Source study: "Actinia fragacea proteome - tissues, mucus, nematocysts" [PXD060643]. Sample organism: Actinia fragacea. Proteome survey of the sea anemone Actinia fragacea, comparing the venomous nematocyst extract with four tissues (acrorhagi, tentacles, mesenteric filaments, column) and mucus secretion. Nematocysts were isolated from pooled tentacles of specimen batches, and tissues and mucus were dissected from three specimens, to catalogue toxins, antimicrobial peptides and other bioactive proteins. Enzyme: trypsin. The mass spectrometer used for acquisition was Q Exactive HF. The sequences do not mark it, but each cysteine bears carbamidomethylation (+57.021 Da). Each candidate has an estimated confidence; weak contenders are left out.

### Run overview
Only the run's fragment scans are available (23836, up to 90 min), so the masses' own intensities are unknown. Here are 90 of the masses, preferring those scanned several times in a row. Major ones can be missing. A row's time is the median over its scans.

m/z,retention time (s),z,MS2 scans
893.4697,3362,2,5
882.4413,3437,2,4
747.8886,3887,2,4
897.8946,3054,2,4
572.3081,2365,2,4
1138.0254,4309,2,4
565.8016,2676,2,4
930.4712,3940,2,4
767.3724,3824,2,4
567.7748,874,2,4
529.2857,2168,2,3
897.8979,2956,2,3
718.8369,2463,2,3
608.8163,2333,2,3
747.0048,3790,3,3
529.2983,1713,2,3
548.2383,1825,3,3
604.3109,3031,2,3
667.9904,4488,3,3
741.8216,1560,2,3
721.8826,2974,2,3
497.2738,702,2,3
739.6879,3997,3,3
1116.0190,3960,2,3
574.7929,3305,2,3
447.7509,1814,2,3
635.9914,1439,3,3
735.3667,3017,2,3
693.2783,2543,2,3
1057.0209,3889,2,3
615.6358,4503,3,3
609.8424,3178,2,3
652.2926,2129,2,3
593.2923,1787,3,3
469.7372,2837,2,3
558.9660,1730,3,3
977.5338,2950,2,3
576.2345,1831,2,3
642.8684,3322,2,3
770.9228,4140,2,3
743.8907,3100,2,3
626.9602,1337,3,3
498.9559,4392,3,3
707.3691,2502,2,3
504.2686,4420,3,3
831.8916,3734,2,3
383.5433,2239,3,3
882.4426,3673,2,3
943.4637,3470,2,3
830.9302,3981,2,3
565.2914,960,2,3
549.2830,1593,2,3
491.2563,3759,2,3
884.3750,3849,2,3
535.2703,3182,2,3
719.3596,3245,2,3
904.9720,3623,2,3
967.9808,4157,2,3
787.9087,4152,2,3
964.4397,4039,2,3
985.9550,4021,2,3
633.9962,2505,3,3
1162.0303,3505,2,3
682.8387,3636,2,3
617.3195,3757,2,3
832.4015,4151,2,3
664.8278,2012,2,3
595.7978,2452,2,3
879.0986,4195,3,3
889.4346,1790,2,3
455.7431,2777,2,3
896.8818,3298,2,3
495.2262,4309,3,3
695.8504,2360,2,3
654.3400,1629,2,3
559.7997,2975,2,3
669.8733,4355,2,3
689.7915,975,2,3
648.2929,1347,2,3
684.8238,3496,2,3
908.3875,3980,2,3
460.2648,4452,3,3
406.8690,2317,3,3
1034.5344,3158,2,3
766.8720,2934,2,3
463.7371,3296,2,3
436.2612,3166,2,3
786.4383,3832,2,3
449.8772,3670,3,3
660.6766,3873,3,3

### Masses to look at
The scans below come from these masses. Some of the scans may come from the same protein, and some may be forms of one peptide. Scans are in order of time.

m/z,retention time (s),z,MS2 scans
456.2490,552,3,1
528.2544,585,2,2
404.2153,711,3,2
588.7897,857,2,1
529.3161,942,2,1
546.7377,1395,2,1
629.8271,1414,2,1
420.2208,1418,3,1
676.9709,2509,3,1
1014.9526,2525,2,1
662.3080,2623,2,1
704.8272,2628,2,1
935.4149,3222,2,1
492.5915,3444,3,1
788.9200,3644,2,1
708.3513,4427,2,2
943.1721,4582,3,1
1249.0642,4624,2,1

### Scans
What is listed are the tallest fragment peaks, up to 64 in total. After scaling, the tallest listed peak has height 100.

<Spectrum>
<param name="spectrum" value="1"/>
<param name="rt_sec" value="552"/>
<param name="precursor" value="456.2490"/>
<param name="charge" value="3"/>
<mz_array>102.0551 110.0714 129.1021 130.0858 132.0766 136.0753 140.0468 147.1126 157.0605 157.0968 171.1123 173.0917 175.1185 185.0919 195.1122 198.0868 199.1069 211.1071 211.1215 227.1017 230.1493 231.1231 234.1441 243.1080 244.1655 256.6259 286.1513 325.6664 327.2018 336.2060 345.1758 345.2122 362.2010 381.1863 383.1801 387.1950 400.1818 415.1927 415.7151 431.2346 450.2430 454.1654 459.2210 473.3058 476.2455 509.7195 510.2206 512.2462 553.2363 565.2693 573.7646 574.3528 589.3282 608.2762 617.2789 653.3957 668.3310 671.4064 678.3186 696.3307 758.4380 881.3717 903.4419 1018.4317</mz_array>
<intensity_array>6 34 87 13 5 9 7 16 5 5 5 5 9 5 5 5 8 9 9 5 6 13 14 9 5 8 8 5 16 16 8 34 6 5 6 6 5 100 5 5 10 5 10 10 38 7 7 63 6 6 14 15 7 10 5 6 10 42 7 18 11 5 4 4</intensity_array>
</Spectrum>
Candidate: REEPPSPTKPTK
Probability: 99%
Peak labels: 415.1927 b3+; 129.1021 y1-H2O+; 512.2462 b4+; 671.4064 y6+; 345.2122 y3+; 696.3307 b6+; 327.2018 y3-H2O+; 147.1126 y1+; 336.2060 y6++; 574.3528 y5+; 130.0858 y1-NH3+; 758.4380 y7+; 450.2430 parent-H2O+++; 668.3310 a6+; 473.3058 y4+; 199.1069 int(PT); 256.6259 b4++; 286.1513 b2+; 678.3186 b6-H2O+; 653.3957 y6-H2O+; 230.1493 y2-H2O+; 102.0551 Imm-E; 387.1950 a3+; 157.0968 int(PS-CO); 195.1122 int(PP); 185.0919 int(PS); 227.1017 int(EP); 171.1123 int(PT-CO)

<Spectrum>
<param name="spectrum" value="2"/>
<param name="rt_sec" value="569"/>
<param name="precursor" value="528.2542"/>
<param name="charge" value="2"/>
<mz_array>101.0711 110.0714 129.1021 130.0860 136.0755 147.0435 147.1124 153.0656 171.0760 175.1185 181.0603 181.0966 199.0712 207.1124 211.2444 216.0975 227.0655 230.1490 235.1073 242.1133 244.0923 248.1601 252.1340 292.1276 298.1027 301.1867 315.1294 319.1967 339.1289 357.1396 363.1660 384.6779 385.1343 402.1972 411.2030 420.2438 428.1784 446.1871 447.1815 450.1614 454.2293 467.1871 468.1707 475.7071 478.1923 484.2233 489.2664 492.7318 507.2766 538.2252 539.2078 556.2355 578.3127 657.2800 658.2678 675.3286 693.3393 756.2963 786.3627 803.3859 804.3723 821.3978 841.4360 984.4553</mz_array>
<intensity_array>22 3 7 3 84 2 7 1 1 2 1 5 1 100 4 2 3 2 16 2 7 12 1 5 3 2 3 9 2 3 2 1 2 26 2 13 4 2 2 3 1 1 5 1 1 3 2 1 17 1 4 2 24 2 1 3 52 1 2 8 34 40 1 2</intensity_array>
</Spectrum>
Candidate: AYQDASTATK
Probability: 99%
Peak labels: 207.1124 a2+; 136.0755 Imm-Y; 693.3393 y7+; 821.3978 y8+; 804.3723 y8-NH3+; 402.1972 y8-H2O++; 578.3127 y6+; 101.0711 Imm-Q; 507.2766 y5+; 235.1073 b2+; 420.2438 y4+; 248.1601 y2+; 319.1967 y3+; 803.3859 y8-H2O+; 147.1124 y1+; 129.1021 y1-H2O+; 244.0923 int(QD); 292.1276 int(YQ); 130.0860 y1-NH3+; 675.3286 y7-H2O+; 315.1294 int(QDA); 484.2233 y9-NH3++; 363.1660 b3+; 230.1490 y2-H2O+; 411.2030 y8++; 984.4553 y9+; 216.0975 int(QD-CO); 301.1867 y3-H2O+; 489.2664 y5-H2O+; 492.7318 y9++; 478.1923 b4+

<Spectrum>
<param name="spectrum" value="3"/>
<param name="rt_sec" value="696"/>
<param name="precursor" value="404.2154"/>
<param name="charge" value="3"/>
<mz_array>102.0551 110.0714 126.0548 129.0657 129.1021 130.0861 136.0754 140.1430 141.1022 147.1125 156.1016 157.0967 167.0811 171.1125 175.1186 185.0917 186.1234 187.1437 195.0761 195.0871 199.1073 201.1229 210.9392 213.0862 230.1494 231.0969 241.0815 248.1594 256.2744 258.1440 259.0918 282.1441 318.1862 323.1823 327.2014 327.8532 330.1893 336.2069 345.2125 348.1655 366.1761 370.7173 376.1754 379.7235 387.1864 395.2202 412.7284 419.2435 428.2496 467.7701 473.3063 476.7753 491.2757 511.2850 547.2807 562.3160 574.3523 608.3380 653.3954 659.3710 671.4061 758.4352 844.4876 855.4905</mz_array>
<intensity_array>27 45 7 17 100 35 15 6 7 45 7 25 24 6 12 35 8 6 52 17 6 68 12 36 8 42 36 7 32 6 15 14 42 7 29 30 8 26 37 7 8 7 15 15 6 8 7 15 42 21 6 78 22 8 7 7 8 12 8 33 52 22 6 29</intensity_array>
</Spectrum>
Compared with scan 1, the neutral mass is about 156.10 Da lighter. The peaks in common include that scan's y1+, y3+, y4+, y5+, y6+, y6++ and y7+. Moved by the same mass: that scan's b3+ to 259.0918 (b2+ here).
Candidate: EEPPSPTKPTK
Probability: 99%
Peak labels: 129.1021 y1-H2O+; 476.7753 y9++; 671.4061 y6+; 147.1125 y1+; 231.0969 a2+; 318.1862 y9+++; 428.2496 y8++; 345.2125 y3+; 241.0815 b2-H2O+; 185.0917 int(PS); 130.0861 y1-NH3+; 327.2014 y3-H2O+; 855.4905 y8+; 102.0551 a1+; 336.2069 y6++; 157.0967 int(PS-CO); 167.0811 int(PS-H2O); 758.4352 y7+; 467.7701 y9-H2O++; 259.0918 b2+; 379.7235 y7++; 419.2435 y8-H2O++; 282.1441 int(PPS); 608.3380 int(PPSPTK); 653.3954 y6-H2O+; 511.2850 int(PSPTK); 230.1494 y2-H2O+; 574.3523 y5+; 248.1594 y2+; 370.7173 y7-H2O++; 199.1073 int(PT); 473.3063 y4+; 171.1125 int(PT-CO)

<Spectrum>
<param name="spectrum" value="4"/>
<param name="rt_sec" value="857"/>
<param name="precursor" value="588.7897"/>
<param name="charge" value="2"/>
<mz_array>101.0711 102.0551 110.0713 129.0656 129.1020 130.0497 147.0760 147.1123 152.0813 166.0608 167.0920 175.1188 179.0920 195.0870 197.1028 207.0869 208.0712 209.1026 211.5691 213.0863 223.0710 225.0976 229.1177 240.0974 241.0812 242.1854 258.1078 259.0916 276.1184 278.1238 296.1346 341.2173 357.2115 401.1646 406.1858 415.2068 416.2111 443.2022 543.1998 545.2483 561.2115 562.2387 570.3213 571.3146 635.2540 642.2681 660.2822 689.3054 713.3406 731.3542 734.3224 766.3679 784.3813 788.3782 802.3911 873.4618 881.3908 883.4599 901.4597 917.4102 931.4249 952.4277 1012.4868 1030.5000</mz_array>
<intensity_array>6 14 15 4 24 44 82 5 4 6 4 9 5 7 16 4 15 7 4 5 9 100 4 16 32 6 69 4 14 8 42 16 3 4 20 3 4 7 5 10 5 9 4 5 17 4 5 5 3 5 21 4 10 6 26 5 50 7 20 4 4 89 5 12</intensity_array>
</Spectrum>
Candidate: IKDETGSAVEQ
Probability: 99%
Peak labels: 147.0760 y1+; 258.1078 y2-H2O+; 130.0497 y1-NH3+; 802.3911 b8+; 901.4597 b9+; 102.0551 Imm-E; 276.1184 y2+; 1030.5000 b10+; 784.3813 b8-H2O+; 101.0711 Imm-Q; 242.1854 b2+; 731.3542 b7+; 873.4618 a9+; 1012.4868 b10-H2O+; 129.0656 y1-H2O+; 259.0916 y2-NH3+; 713.3406 b7-H2O+; 357.2115 b3+

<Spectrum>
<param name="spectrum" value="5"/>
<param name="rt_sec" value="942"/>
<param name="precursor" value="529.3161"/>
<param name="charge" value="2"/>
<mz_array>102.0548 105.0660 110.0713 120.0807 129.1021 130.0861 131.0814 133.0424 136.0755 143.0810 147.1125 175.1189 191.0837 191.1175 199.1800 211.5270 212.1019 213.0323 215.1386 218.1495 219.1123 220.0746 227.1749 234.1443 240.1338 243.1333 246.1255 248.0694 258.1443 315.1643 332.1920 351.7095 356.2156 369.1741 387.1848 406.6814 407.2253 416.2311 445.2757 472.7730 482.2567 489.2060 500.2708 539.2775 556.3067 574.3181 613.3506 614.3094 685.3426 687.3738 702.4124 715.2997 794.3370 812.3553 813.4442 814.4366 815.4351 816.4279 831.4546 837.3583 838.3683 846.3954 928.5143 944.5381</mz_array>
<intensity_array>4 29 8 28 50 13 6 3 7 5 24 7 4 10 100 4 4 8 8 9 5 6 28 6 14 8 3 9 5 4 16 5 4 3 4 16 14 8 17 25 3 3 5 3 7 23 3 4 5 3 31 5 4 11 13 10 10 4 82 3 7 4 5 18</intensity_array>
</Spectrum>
Candidate: IIEKELNAK
Probability: 99%
Peak labels: 199.1800 a2+; 831.4546 y7+; 129.1021 y1-H2O+; 702.4124 y6+; 227.1749 b2+; 472.7730 y8++; 147.1125 y1+; 574.3181 y5+; 944.5381 y8+; 445.2757 y4+; 332.1920 y3+; 407.2253 y7-H2O++; 240.1338 int(EK-H2O); 813.4442 y7-H2O+; 130.0861 y1-NH3+; 218.1495 y2+; 215.1386 int(IE-CO); 243.1333 int(IE); 416.2311 y7++; 556.3067 y5-H2O+; 234.1443 b4-NH3++; 351.7095 y6++; 258.1443 int(EK); 500.2708 int(IEKE); 356.2156 b3+; 102.0548 Imm-E; 315.1643 y3-NH3+; 387.1848 int(EKE); 613.3506 b5+; 369.1741 int(EKE-H2O)

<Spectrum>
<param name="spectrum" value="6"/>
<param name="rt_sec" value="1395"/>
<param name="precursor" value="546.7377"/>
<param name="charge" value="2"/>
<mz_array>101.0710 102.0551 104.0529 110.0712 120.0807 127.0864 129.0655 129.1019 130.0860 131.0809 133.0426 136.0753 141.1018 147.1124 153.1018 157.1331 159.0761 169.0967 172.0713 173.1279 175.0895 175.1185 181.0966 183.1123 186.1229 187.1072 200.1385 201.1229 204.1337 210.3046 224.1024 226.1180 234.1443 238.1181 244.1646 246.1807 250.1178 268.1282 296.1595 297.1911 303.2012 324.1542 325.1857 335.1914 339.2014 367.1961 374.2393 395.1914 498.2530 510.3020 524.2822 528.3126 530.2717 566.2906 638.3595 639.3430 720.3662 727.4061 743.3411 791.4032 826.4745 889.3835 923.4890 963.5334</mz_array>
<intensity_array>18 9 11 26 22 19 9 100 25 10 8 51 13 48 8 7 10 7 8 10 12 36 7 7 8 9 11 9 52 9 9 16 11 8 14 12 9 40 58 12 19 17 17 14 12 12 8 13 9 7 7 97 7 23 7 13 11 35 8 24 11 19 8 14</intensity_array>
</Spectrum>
Candidate: unassigned

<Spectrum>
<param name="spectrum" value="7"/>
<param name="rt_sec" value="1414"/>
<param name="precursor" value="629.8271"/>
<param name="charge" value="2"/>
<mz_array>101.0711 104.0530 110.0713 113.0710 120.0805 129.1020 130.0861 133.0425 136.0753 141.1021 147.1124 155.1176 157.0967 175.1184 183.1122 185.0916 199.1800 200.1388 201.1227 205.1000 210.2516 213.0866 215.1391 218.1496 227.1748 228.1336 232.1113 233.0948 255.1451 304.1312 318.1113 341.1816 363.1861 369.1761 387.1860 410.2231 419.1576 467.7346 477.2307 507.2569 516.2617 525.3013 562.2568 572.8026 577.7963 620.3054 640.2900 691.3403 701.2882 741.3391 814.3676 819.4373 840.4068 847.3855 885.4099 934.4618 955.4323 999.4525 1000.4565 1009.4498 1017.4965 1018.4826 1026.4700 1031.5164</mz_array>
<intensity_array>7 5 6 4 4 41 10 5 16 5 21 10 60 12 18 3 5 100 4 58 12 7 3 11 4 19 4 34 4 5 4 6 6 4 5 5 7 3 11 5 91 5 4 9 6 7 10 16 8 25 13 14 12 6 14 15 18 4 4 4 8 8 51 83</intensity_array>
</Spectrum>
Candidate: NLPDKACELAK
Probability: 99%
Peak labels: 200.1388 a2+; 516.2617 y9++; 1031.5164 y9+; 129.1020 y1-H2O+; 147.1124 y1+; 228.1336 b2+; 691.3403 y6+; 934.4618 y8+; 819.4373 y7+; 218.1496 y2+; 130.0861 y1-NH3+; 572.8026 y10++; 701.2882 int(PDKACE); 620.3054 y5+; 213.0866 int(PD); 341.1816 int(PDK); 410.2231 y7++; 133.0425 Imm-C(cam); 507.2569 y9-H2O++; 201.1227 y2-NH3+; 467.7346 y8++; 185.0916 int(PD-CO)

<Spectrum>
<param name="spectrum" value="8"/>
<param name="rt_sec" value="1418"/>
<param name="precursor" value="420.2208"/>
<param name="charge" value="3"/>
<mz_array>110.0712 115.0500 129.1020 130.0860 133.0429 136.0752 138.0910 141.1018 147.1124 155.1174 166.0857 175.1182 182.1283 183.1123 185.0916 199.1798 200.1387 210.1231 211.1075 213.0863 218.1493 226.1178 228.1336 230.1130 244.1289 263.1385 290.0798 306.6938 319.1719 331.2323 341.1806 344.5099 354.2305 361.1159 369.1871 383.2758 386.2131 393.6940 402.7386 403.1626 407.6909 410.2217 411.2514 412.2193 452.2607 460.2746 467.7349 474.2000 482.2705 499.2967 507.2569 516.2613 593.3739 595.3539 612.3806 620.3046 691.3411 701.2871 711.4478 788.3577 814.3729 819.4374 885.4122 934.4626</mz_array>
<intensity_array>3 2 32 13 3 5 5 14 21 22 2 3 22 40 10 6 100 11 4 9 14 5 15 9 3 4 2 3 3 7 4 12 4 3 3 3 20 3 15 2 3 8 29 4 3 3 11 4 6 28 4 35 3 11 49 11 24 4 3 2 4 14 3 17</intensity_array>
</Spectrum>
Same neutral mass as scan 7, in a different charge state and at about the same time. Recurring here: scan 7's y2+, y5+, y6+, y7+, y7++, y8+, y8++ and y9++.
Candidate: NLPDKACELAK
Probability: 99%
Peak labels: 200.1387 a2+; 516.2613 y9++; 129.1020 y1-H2O+; 691.3411 y6+; 147.1124 y1+; 934.4626 y8+; 228.1336 b2+; 819.4374 y7+; 218.1493 y2+; 130.0860 y1-NH3+; 344.5099 y9+++; 620.3046 y5+; 467.7349 y8++; 210.1231 b2-H2O+; 185.0916 int(PD-CO); 213.0863 int(PD); 410.2217 y7++; 331.2323 y3+; 507.2569 y9-H2O++; 474.2000 int(ACEL); 412.2193 int(PDKA); 211.1075 b2-NH3+; 701.2871 int(PDKACE); 341.1806 int(PDK); 133.0429 Imm-C(cam); 460.2746 y4+; 244.1289 int(DK); 361.1159 int(ACE); 290.0798 int(CE); 403.1626 int(CEL)

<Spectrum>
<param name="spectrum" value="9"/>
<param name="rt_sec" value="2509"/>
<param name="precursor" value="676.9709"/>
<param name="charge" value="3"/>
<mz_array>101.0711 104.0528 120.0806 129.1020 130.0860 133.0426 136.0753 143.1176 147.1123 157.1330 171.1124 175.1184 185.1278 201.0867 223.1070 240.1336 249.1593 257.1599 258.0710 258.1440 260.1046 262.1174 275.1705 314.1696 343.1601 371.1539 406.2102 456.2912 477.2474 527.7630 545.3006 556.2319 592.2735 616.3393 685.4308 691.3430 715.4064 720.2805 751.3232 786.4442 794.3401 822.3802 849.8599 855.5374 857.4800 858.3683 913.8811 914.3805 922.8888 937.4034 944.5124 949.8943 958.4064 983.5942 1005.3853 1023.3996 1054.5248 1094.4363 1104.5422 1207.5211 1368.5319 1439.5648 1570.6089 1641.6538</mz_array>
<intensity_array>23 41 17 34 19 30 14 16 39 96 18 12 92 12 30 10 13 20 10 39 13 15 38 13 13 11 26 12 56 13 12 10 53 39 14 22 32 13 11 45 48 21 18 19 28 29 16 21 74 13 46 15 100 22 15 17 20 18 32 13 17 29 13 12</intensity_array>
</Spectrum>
Candidate: IAEQSERYDDMVDAMQK
Probability: 99%
Peak labels: 958.4064 y16++; 157.1330 a2+; 185.1278 b2+; 922.8888 y15++; 477.2474 y4+; 592.2735 y5+; 794.3401 y13++; 104.0528 Imm-M; 147.1123 y1+; 258.1440 y2-NH3+; 275.1705 y2+; 129.1020 y1-H2O+; 858.3683 y14++; 406.2102 y3+; 101.0711 Imm-Q; 691.3430 y6+; 822.3802 y7+; 914.3805 y15-NH3++; 257.1599 y2-H2O+; 130.0860 y1-NH3+; 849.8599 y14-NH3++; 913.8811 y15-H2O++; 949.8943 y16-NH3++; 136.0753 Imm-Y; 1207.5211 b10+; 937.4034 y8+; 260.1046 int(MQ); 314.1696 b3+; 201.0867 int(AE)

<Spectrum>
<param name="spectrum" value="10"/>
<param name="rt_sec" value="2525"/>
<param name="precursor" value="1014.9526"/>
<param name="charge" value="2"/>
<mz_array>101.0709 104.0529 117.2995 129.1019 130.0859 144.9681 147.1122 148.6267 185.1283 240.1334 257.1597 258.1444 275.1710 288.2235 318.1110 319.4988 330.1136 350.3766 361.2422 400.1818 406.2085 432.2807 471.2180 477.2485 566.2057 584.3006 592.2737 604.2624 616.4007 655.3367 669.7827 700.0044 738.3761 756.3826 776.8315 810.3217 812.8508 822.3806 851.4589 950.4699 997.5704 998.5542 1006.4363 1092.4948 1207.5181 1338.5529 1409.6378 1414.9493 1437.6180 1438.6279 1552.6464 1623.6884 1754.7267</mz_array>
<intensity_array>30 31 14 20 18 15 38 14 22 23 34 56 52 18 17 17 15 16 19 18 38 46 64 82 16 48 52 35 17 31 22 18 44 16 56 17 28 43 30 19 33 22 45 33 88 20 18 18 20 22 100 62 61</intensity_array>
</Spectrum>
The same neutral mass as scan 9, in a different charge state and at about the same time. Recurring here: that scan's b2+, b10+, y1+, y2+, y3+, y4+, y5+ and y7+.
Candidate: IAEQSERYDDMVDAMQK
Probability: 99%
Peak labels: 1552.6464 b13+; 1207.5181 b10+; 477.2485 y4+; 1623.6884 b14+; 1754.7267 b15+; 258.1444 y2-NH3+; 776.8315 b13++; 592.2737 y5+; 275.1710 y2+; 1006.4363 parent-NH3++; 822.3806 y7+; 406.2085 y3+; 147.1122 y1+; 604.2624 b10++; 257.1597 y2-H2O+; 1092.4948 b9+; 104.0529 Imm-M; 101.0709 Imm-Q; 669.7827 b11++; 1438.6279 b12+ M+1; 185.1283 b2+; 1338.5529 b11+; 1437.6180 b12+; 129.1019 y1-H2O+; 130.0859 y1-NH3+; 1409.6378 a12+; 318.1110 int(DAM)

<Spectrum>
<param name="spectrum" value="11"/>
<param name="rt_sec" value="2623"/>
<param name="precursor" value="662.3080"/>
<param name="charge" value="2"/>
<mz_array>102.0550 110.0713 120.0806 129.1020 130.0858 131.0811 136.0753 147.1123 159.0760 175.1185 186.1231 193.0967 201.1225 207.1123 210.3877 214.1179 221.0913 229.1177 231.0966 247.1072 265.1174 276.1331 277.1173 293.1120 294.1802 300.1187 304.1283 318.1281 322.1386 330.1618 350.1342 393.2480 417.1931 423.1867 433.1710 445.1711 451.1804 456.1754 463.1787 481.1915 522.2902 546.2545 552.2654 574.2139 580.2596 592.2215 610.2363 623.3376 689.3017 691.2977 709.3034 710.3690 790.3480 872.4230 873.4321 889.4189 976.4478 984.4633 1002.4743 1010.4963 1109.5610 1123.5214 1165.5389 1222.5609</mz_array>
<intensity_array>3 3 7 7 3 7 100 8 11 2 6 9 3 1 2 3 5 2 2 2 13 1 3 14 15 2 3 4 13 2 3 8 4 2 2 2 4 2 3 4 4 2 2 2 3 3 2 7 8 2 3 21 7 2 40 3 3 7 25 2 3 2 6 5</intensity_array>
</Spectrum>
Candidate: TGYEYSTEVFK
Probability: 99%
Peak labels: 136.0753 Imm-Y; 873.4321 y7+; 1002.4743 y8+; 710.3690 y6+; 294.1802 y2+; 293.1120 int(YE); 322.1386 b3+; 265.1174 int(YE-CO); 159.0760 b2+; 193.0967 int(GY-CO); 147.1123 y1+; 393.2480 y3+; 120.0806 Imm-F; 131.0811 a2+; 129.1020 y1-H2O+; 623.3376 y5+; 984.4633 y8-H2O+; 1165.5389 y9+; 221.0913 int(GY); 1222.5609 y10+; 451.1804 b4+; 522.2902 y4+; 481.1915 int(EYST); 417.1931 int(STEV); 318.1281 int(STE); 304.1283 b3-H2O+; 130.0858 y1-NH3+; 201.1225 int(EV-CO); 350.1342 int(GYE); 102.0550 Imm-E; 330.1618 int(TEV); 231.0966 int(TE); 433.1710 b4-H2O+; 423.1867 a4+; 300.1187 int(STE-H2O); 229.1177 int(EV); 456.1754 int(YEY)

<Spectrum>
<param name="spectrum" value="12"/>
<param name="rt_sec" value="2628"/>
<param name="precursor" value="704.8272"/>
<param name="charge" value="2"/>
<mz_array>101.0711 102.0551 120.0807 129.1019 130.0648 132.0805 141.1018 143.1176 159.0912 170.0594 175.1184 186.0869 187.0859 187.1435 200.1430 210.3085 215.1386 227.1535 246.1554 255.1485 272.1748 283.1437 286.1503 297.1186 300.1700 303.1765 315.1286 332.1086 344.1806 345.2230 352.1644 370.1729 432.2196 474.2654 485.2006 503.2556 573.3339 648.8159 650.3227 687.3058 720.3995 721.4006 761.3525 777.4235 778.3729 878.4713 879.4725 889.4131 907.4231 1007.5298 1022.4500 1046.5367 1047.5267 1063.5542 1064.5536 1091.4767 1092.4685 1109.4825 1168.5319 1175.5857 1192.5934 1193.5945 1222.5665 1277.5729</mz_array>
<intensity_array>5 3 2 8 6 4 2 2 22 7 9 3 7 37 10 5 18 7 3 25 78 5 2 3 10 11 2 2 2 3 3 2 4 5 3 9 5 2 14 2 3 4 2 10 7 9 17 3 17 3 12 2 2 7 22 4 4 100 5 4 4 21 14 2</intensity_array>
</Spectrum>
Candidate: WISDEQFAEQR
Probability: 99%
Peak labels: 1109.4825 y9+; 272.1748 a2+; 159.0912 Imm-W; 907.4231 y7+; 1222.5665 y10+; 650.3227 y5+; 1022.4500 y8+; 303.1765 y2+; 300.1700 b2+; 175.1184 y1+; 503.2556 y4+; 101.0711 Imm-Q; 432.2196 y3+; 1091.4767 y9-H2O+; 889.4131 y7-H2O+; 102.0551 Imm-E; 120.0807 Imm-F; 286.1503 y2-NH3+; 761.3525 y6-NH3+; 332.1086 int(SDE)
Likely interfering peptide: TLEGQTGFVEVAR, charge 2, m/z 703.87; its peaks: 215.1386 b2+; 246.1554 y2+; 344.1806 b3+; 345.2230 y3+; 474.2654 y4+; 573.3339 y5+; 720.3995 y6+; 777.4235 y7+; 878.4713 y8+; 1063.5542 y10+; 1192.5934 y11+

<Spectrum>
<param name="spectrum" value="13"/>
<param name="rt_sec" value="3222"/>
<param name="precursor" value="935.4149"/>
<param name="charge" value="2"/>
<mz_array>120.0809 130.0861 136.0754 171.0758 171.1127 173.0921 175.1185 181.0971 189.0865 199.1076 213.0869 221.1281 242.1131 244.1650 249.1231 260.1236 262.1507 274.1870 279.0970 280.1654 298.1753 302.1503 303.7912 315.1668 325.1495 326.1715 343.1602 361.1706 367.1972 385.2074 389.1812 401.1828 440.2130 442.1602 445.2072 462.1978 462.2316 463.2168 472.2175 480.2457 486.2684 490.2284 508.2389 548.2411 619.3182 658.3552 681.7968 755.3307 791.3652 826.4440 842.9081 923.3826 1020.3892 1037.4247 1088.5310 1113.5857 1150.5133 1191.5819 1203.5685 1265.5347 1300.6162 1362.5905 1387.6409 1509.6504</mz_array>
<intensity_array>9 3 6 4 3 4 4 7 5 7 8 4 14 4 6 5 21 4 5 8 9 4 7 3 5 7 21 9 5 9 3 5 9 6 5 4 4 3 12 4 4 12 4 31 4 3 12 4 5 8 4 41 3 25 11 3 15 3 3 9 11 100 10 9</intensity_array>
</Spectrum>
Candidate: TSATFPDINPYDGNDSR
Probability: 99%
Peak labels: 1362.5905 y12+; 923.3826 y8+; 548.2411 y5+; 1037.4247 y9+; 262.1507 y2+; 343.1602 b4-H2O+; 1150.5133 y10+; 242.1131 b3-H2O+; 490.2284 b5-H2O+; 681.7968 y12++; 361.1706 b4+; 1265.5347 y11+; 440.2130 int(PDIN); 1509.6504 y13+; 120.0809 Imm-F; 213.0869 int(PD); 326.1715 int(PDI); 249.1231 int(TF); 136.0754 Imm-Y; 189.0865 b2+; 279.0970 int(YD); 260.1236 b3+; 175.1185 y1+; 480.2457 a5+; 462.1978 y8++; 221.1281 int(TF-CO); 171.0758 b2-H2O+; 755.3307 y13++; 173.0921 int(AT); 508.2389 b5+

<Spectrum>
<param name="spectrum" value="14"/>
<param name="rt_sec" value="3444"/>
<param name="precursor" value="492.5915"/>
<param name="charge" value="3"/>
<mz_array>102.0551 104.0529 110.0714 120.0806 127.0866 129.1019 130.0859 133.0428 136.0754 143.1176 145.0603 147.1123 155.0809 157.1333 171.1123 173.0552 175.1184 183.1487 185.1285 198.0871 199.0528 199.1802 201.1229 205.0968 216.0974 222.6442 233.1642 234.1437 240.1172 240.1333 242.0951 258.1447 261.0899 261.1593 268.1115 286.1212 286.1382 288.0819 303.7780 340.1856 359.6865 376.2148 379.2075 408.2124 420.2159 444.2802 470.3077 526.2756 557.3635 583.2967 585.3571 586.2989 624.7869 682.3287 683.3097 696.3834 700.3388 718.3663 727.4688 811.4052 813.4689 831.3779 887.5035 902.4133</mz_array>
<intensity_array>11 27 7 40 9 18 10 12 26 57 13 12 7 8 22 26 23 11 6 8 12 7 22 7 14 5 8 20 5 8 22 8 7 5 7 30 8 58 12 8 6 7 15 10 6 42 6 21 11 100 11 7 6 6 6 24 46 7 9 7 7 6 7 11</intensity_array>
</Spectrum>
Candidate: AVSAMECGLLPISK
Probability: 99%
Peak labels: 143.1176 a2+; 444.2802 y4+; 104.0529 Imm-M; 171.1123 b2+; 234.1437 y2+; 129.1019 y1-H2O+; 147.1123 y1+; 133.0428 Imm-C(cam); 557.3635 y5+; 102.0551 Imm-E; 130.0859 y1-NH3+; 727.4688 y7+; 240.1333 b3-H2O+; 258.1447 b3+; 887.5035 y8+; 222.6442 y4++

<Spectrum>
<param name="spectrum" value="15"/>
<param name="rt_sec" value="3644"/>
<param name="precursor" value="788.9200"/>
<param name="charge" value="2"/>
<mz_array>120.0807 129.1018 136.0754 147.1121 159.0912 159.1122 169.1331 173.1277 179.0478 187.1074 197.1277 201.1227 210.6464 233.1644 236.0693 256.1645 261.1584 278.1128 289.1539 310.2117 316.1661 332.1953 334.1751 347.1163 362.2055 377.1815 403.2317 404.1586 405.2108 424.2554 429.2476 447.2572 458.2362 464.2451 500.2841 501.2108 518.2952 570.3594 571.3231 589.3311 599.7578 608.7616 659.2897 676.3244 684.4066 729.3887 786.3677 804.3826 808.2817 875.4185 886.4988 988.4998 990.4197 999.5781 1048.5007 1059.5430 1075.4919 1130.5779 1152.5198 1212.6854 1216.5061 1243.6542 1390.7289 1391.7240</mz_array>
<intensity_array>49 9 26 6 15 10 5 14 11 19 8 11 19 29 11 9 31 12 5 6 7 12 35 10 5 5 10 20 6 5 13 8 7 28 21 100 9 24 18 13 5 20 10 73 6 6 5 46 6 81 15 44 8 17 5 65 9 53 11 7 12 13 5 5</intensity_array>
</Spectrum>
Candidate: SVFLAALAQPDSTTR
Probability: 99%
Peak labels: 875.4185 y8+; 676.3244 y6+; 1059.5430 y10+; 1130.5779 y11+; 120.0807 Imm-F; 804.3826 y7+; 988.4998 y9+; 334.1751 b3+; 261.1584 int(FL); 233.1644 int(FL-CO); 464.2451 y4+; 500.2841 b5-H2O+; 187.1074 b2+; 571.3231 b6-H2O+; 589.3311 b6+; 1243.6542 y12+; 429.2476 b4-H2O+; 332.1953 int(FLA); 403.2317 int(FLAA); 159.1122 a2+; 518.2952 b5+; 256.1645 int(LAA); 447.2572 b4+; 316.1661 b3-H2O+; 684.4066 b7-H2O+; 786.3677 y7-H2O+; 1391.7240 y13+ M+1; 1390.7289 y13+

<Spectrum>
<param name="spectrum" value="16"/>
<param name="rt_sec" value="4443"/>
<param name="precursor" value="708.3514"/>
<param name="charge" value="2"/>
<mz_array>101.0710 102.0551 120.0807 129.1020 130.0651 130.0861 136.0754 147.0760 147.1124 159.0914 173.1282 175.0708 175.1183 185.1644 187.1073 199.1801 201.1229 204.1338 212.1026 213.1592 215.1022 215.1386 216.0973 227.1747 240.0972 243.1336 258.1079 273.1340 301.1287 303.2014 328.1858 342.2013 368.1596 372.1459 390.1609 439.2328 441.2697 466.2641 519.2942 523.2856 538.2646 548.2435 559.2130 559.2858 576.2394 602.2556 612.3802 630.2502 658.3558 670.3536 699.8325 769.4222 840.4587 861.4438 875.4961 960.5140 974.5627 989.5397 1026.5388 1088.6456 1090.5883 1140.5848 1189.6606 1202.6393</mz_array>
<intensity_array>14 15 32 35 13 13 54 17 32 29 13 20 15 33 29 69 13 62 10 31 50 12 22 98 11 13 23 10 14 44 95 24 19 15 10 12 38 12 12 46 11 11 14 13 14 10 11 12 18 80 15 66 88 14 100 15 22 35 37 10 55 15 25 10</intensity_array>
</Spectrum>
Candidate: SSTNWAVFGYVGK
Probability: 75%
Other candidates: something else, probability 25%
Peak labels: 840.4587 y8+; 670.3536 y6+; 769.4222 y7+; 204.1338 y2+; 136.0754 Imm-Y; 523.2856 y5+; 303.2014 y3+; 1026.5388 y9+; 129.1020 y1-H2O+; 120.0807 Imm-F; 147.1124 y1+; 187.1073 y2-NH3+; 159.0914 Imm-W; 258.1079 b3-H2O+; 216.0973 int(TN); 175.0708 b2+; 368.1596 int(FGY); 147.0760 a2+; 1140.5848 y10+; 372.1459 b4-H2O+; 699.8325 parent-NH3++; 576.2394 b5+; 559.2130 b5-NH3+; 301.1287 int(NW); 130.0861 y1-NH3+; 466.2641 y4+; 630.2502 b6-NH3+; 548.2435 a5+; 390.1609 b4+; 273.1340 int(NW-CO)

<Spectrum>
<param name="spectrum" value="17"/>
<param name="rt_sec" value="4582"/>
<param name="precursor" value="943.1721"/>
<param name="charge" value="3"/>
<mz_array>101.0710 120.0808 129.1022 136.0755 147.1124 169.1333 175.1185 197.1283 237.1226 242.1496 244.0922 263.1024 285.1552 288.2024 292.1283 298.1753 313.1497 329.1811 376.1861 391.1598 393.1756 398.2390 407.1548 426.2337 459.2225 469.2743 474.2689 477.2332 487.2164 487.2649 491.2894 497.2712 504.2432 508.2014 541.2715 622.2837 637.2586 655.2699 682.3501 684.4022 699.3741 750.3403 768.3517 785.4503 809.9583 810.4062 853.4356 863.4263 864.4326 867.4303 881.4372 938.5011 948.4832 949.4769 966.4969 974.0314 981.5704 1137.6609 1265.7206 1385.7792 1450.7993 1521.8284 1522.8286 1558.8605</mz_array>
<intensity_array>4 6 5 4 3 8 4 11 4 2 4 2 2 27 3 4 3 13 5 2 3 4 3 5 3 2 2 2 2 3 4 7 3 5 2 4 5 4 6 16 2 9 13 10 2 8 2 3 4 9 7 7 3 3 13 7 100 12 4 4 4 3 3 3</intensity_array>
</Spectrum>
Candidate: TYQDFLIPTGGIAGGAQGVPVTPIADIR
Probability: 99%
Peak labels: 981.5704 y9+; 288.2024 y2+; 684.4022 y6+; 768.3517 b6+; 329.1811 int(TGGI); 1137.6609 y11+; 197.1283 int(VP); 785.4503 y7+; 750.3403 b6-H2O+; 169.1333 int(VP-CO); 974.0314 y21++; 881.4372 b7+; 497.2712 int(PTGGIA); 120.0808 Imm-F; 376.1861 int(DFL); 508.2014 b4+; 637.2586 b5-H2O+; 426.2337 int(PTGGI); 491.2894 y9++; 244.0922 int(QD); 175.1185 y1+; 655.2699 b5+; 136.0755 Imm-Y; 298.1753 int(PVT); 1450.7993 y15+; 1265.7206 y12+; 101.0710 Imm-Q; 237.1226 a2+; 863.4263 b7-H2O+; 313.1497 int(PTGG); 1522.8286 y16+ M+1; 407.1548 int(YQD); 292.1283 int(YQ); 1521.8284 y16+; 504.2432 int(QDFL); 393.1756 b3+; 391.1598 int(QDF); 263.1024 int(DF); 285.1552 int(QGV); 474.2689 y4+; 242.1496 int(GIA)

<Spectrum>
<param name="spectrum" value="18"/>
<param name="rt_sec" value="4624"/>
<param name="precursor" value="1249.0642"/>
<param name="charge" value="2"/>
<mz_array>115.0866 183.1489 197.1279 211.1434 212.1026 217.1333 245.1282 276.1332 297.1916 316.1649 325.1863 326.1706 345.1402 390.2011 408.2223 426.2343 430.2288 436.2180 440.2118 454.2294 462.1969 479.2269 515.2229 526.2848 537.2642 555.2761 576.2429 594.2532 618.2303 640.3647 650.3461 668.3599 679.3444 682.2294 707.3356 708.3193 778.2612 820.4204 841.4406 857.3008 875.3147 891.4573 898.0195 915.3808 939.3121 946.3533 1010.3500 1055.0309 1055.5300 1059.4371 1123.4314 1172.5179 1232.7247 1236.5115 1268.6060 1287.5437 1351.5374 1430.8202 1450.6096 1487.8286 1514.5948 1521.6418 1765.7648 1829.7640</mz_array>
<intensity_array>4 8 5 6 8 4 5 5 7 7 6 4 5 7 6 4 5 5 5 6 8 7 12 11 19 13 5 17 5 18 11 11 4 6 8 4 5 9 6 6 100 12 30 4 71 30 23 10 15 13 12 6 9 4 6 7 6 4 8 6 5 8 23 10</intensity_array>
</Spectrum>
Candidate: no confident match

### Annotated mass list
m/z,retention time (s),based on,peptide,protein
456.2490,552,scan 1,REEPPSPTKPTK,Alpha-adducin-like (A0A6P8HNR1)
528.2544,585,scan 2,AYQDASTATK,14-3-3-like protein 2 (A0A6P8IGQ7)
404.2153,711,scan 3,EEPPSPTKPTK,Alpha-adducin-like (A0A6P8HNR1)
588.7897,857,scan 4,IKDETGSAVEQ,GPI-anchored protein pfl2 (A0A6P8H562)
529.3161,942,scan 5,IIEKELNAK,14-3-3-like protein 2 (A0A6P8IGQ7)
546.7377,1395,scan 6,unassigned,-
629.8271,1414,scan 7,NLPDKACELAK,14-3-3-like protein 2 (A0A6P8IGQ7)
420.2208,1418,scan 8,NLPDKACELAK,14-3-3-like protein 2 (A0A6P8IGQ7)
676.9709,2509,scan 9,IAEQSERYDDMVDAMQK,14-3-3-like protein 2 (A0A6P8IGQ7)
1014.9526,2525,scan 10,IAEQSERYDDMVDAMQK,14-3-3-like protein 2 (A0A6P8IGQ7)
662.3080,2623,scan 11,TGYEYSTEVFK,Alpha-adducin-like (A0A6P8HNR1)
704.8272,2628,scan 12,WISDEQFAEQR,Uncharacterized protein LOC116308077 (A0A6P8J941)
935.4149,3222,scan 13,TSATFPDINPYDGNDSR,Uncharacterized nucleolar protein C2C4.08-like (A0A6P8J2M6)
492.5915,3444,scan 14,AVSAMECGLLPISK,Alpha-adducin-like (A0A6P8HNR1)
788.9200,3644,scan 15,SVFLAALAQPDSTTR,ADP-ribosylation factor-like protein 3 (A0A6P8IR22)
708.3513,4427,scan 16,SSTNWAVFGYVGK (uncertain),-
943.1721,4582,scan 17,TYQDFLIPTGGIAGGAQGVPVTPIADIR,Alpha-adducin-like (A0A6P8HNR1)
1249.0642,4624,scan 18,unassigned,-

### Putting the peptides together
- Scans 1, 3, 11, 14 and 17: 5 peptides of Alpha-adducin-like (LOC116291292, A0A6P8HNR1, Actinia tenebrosa). These scans cover residues 87-114, 232-245 and 371-393 of its 592 residues.
- Scans 2, 5, 7, 8, 9 and 10: 4 peptides of 14-3-3-like protein 2 (LOC116301142, A0A6P8IGQ7, Actinia tenebrosa). These scans cover residues 14-30, 87-95, 156-165 and 190-200 of its 249 residues.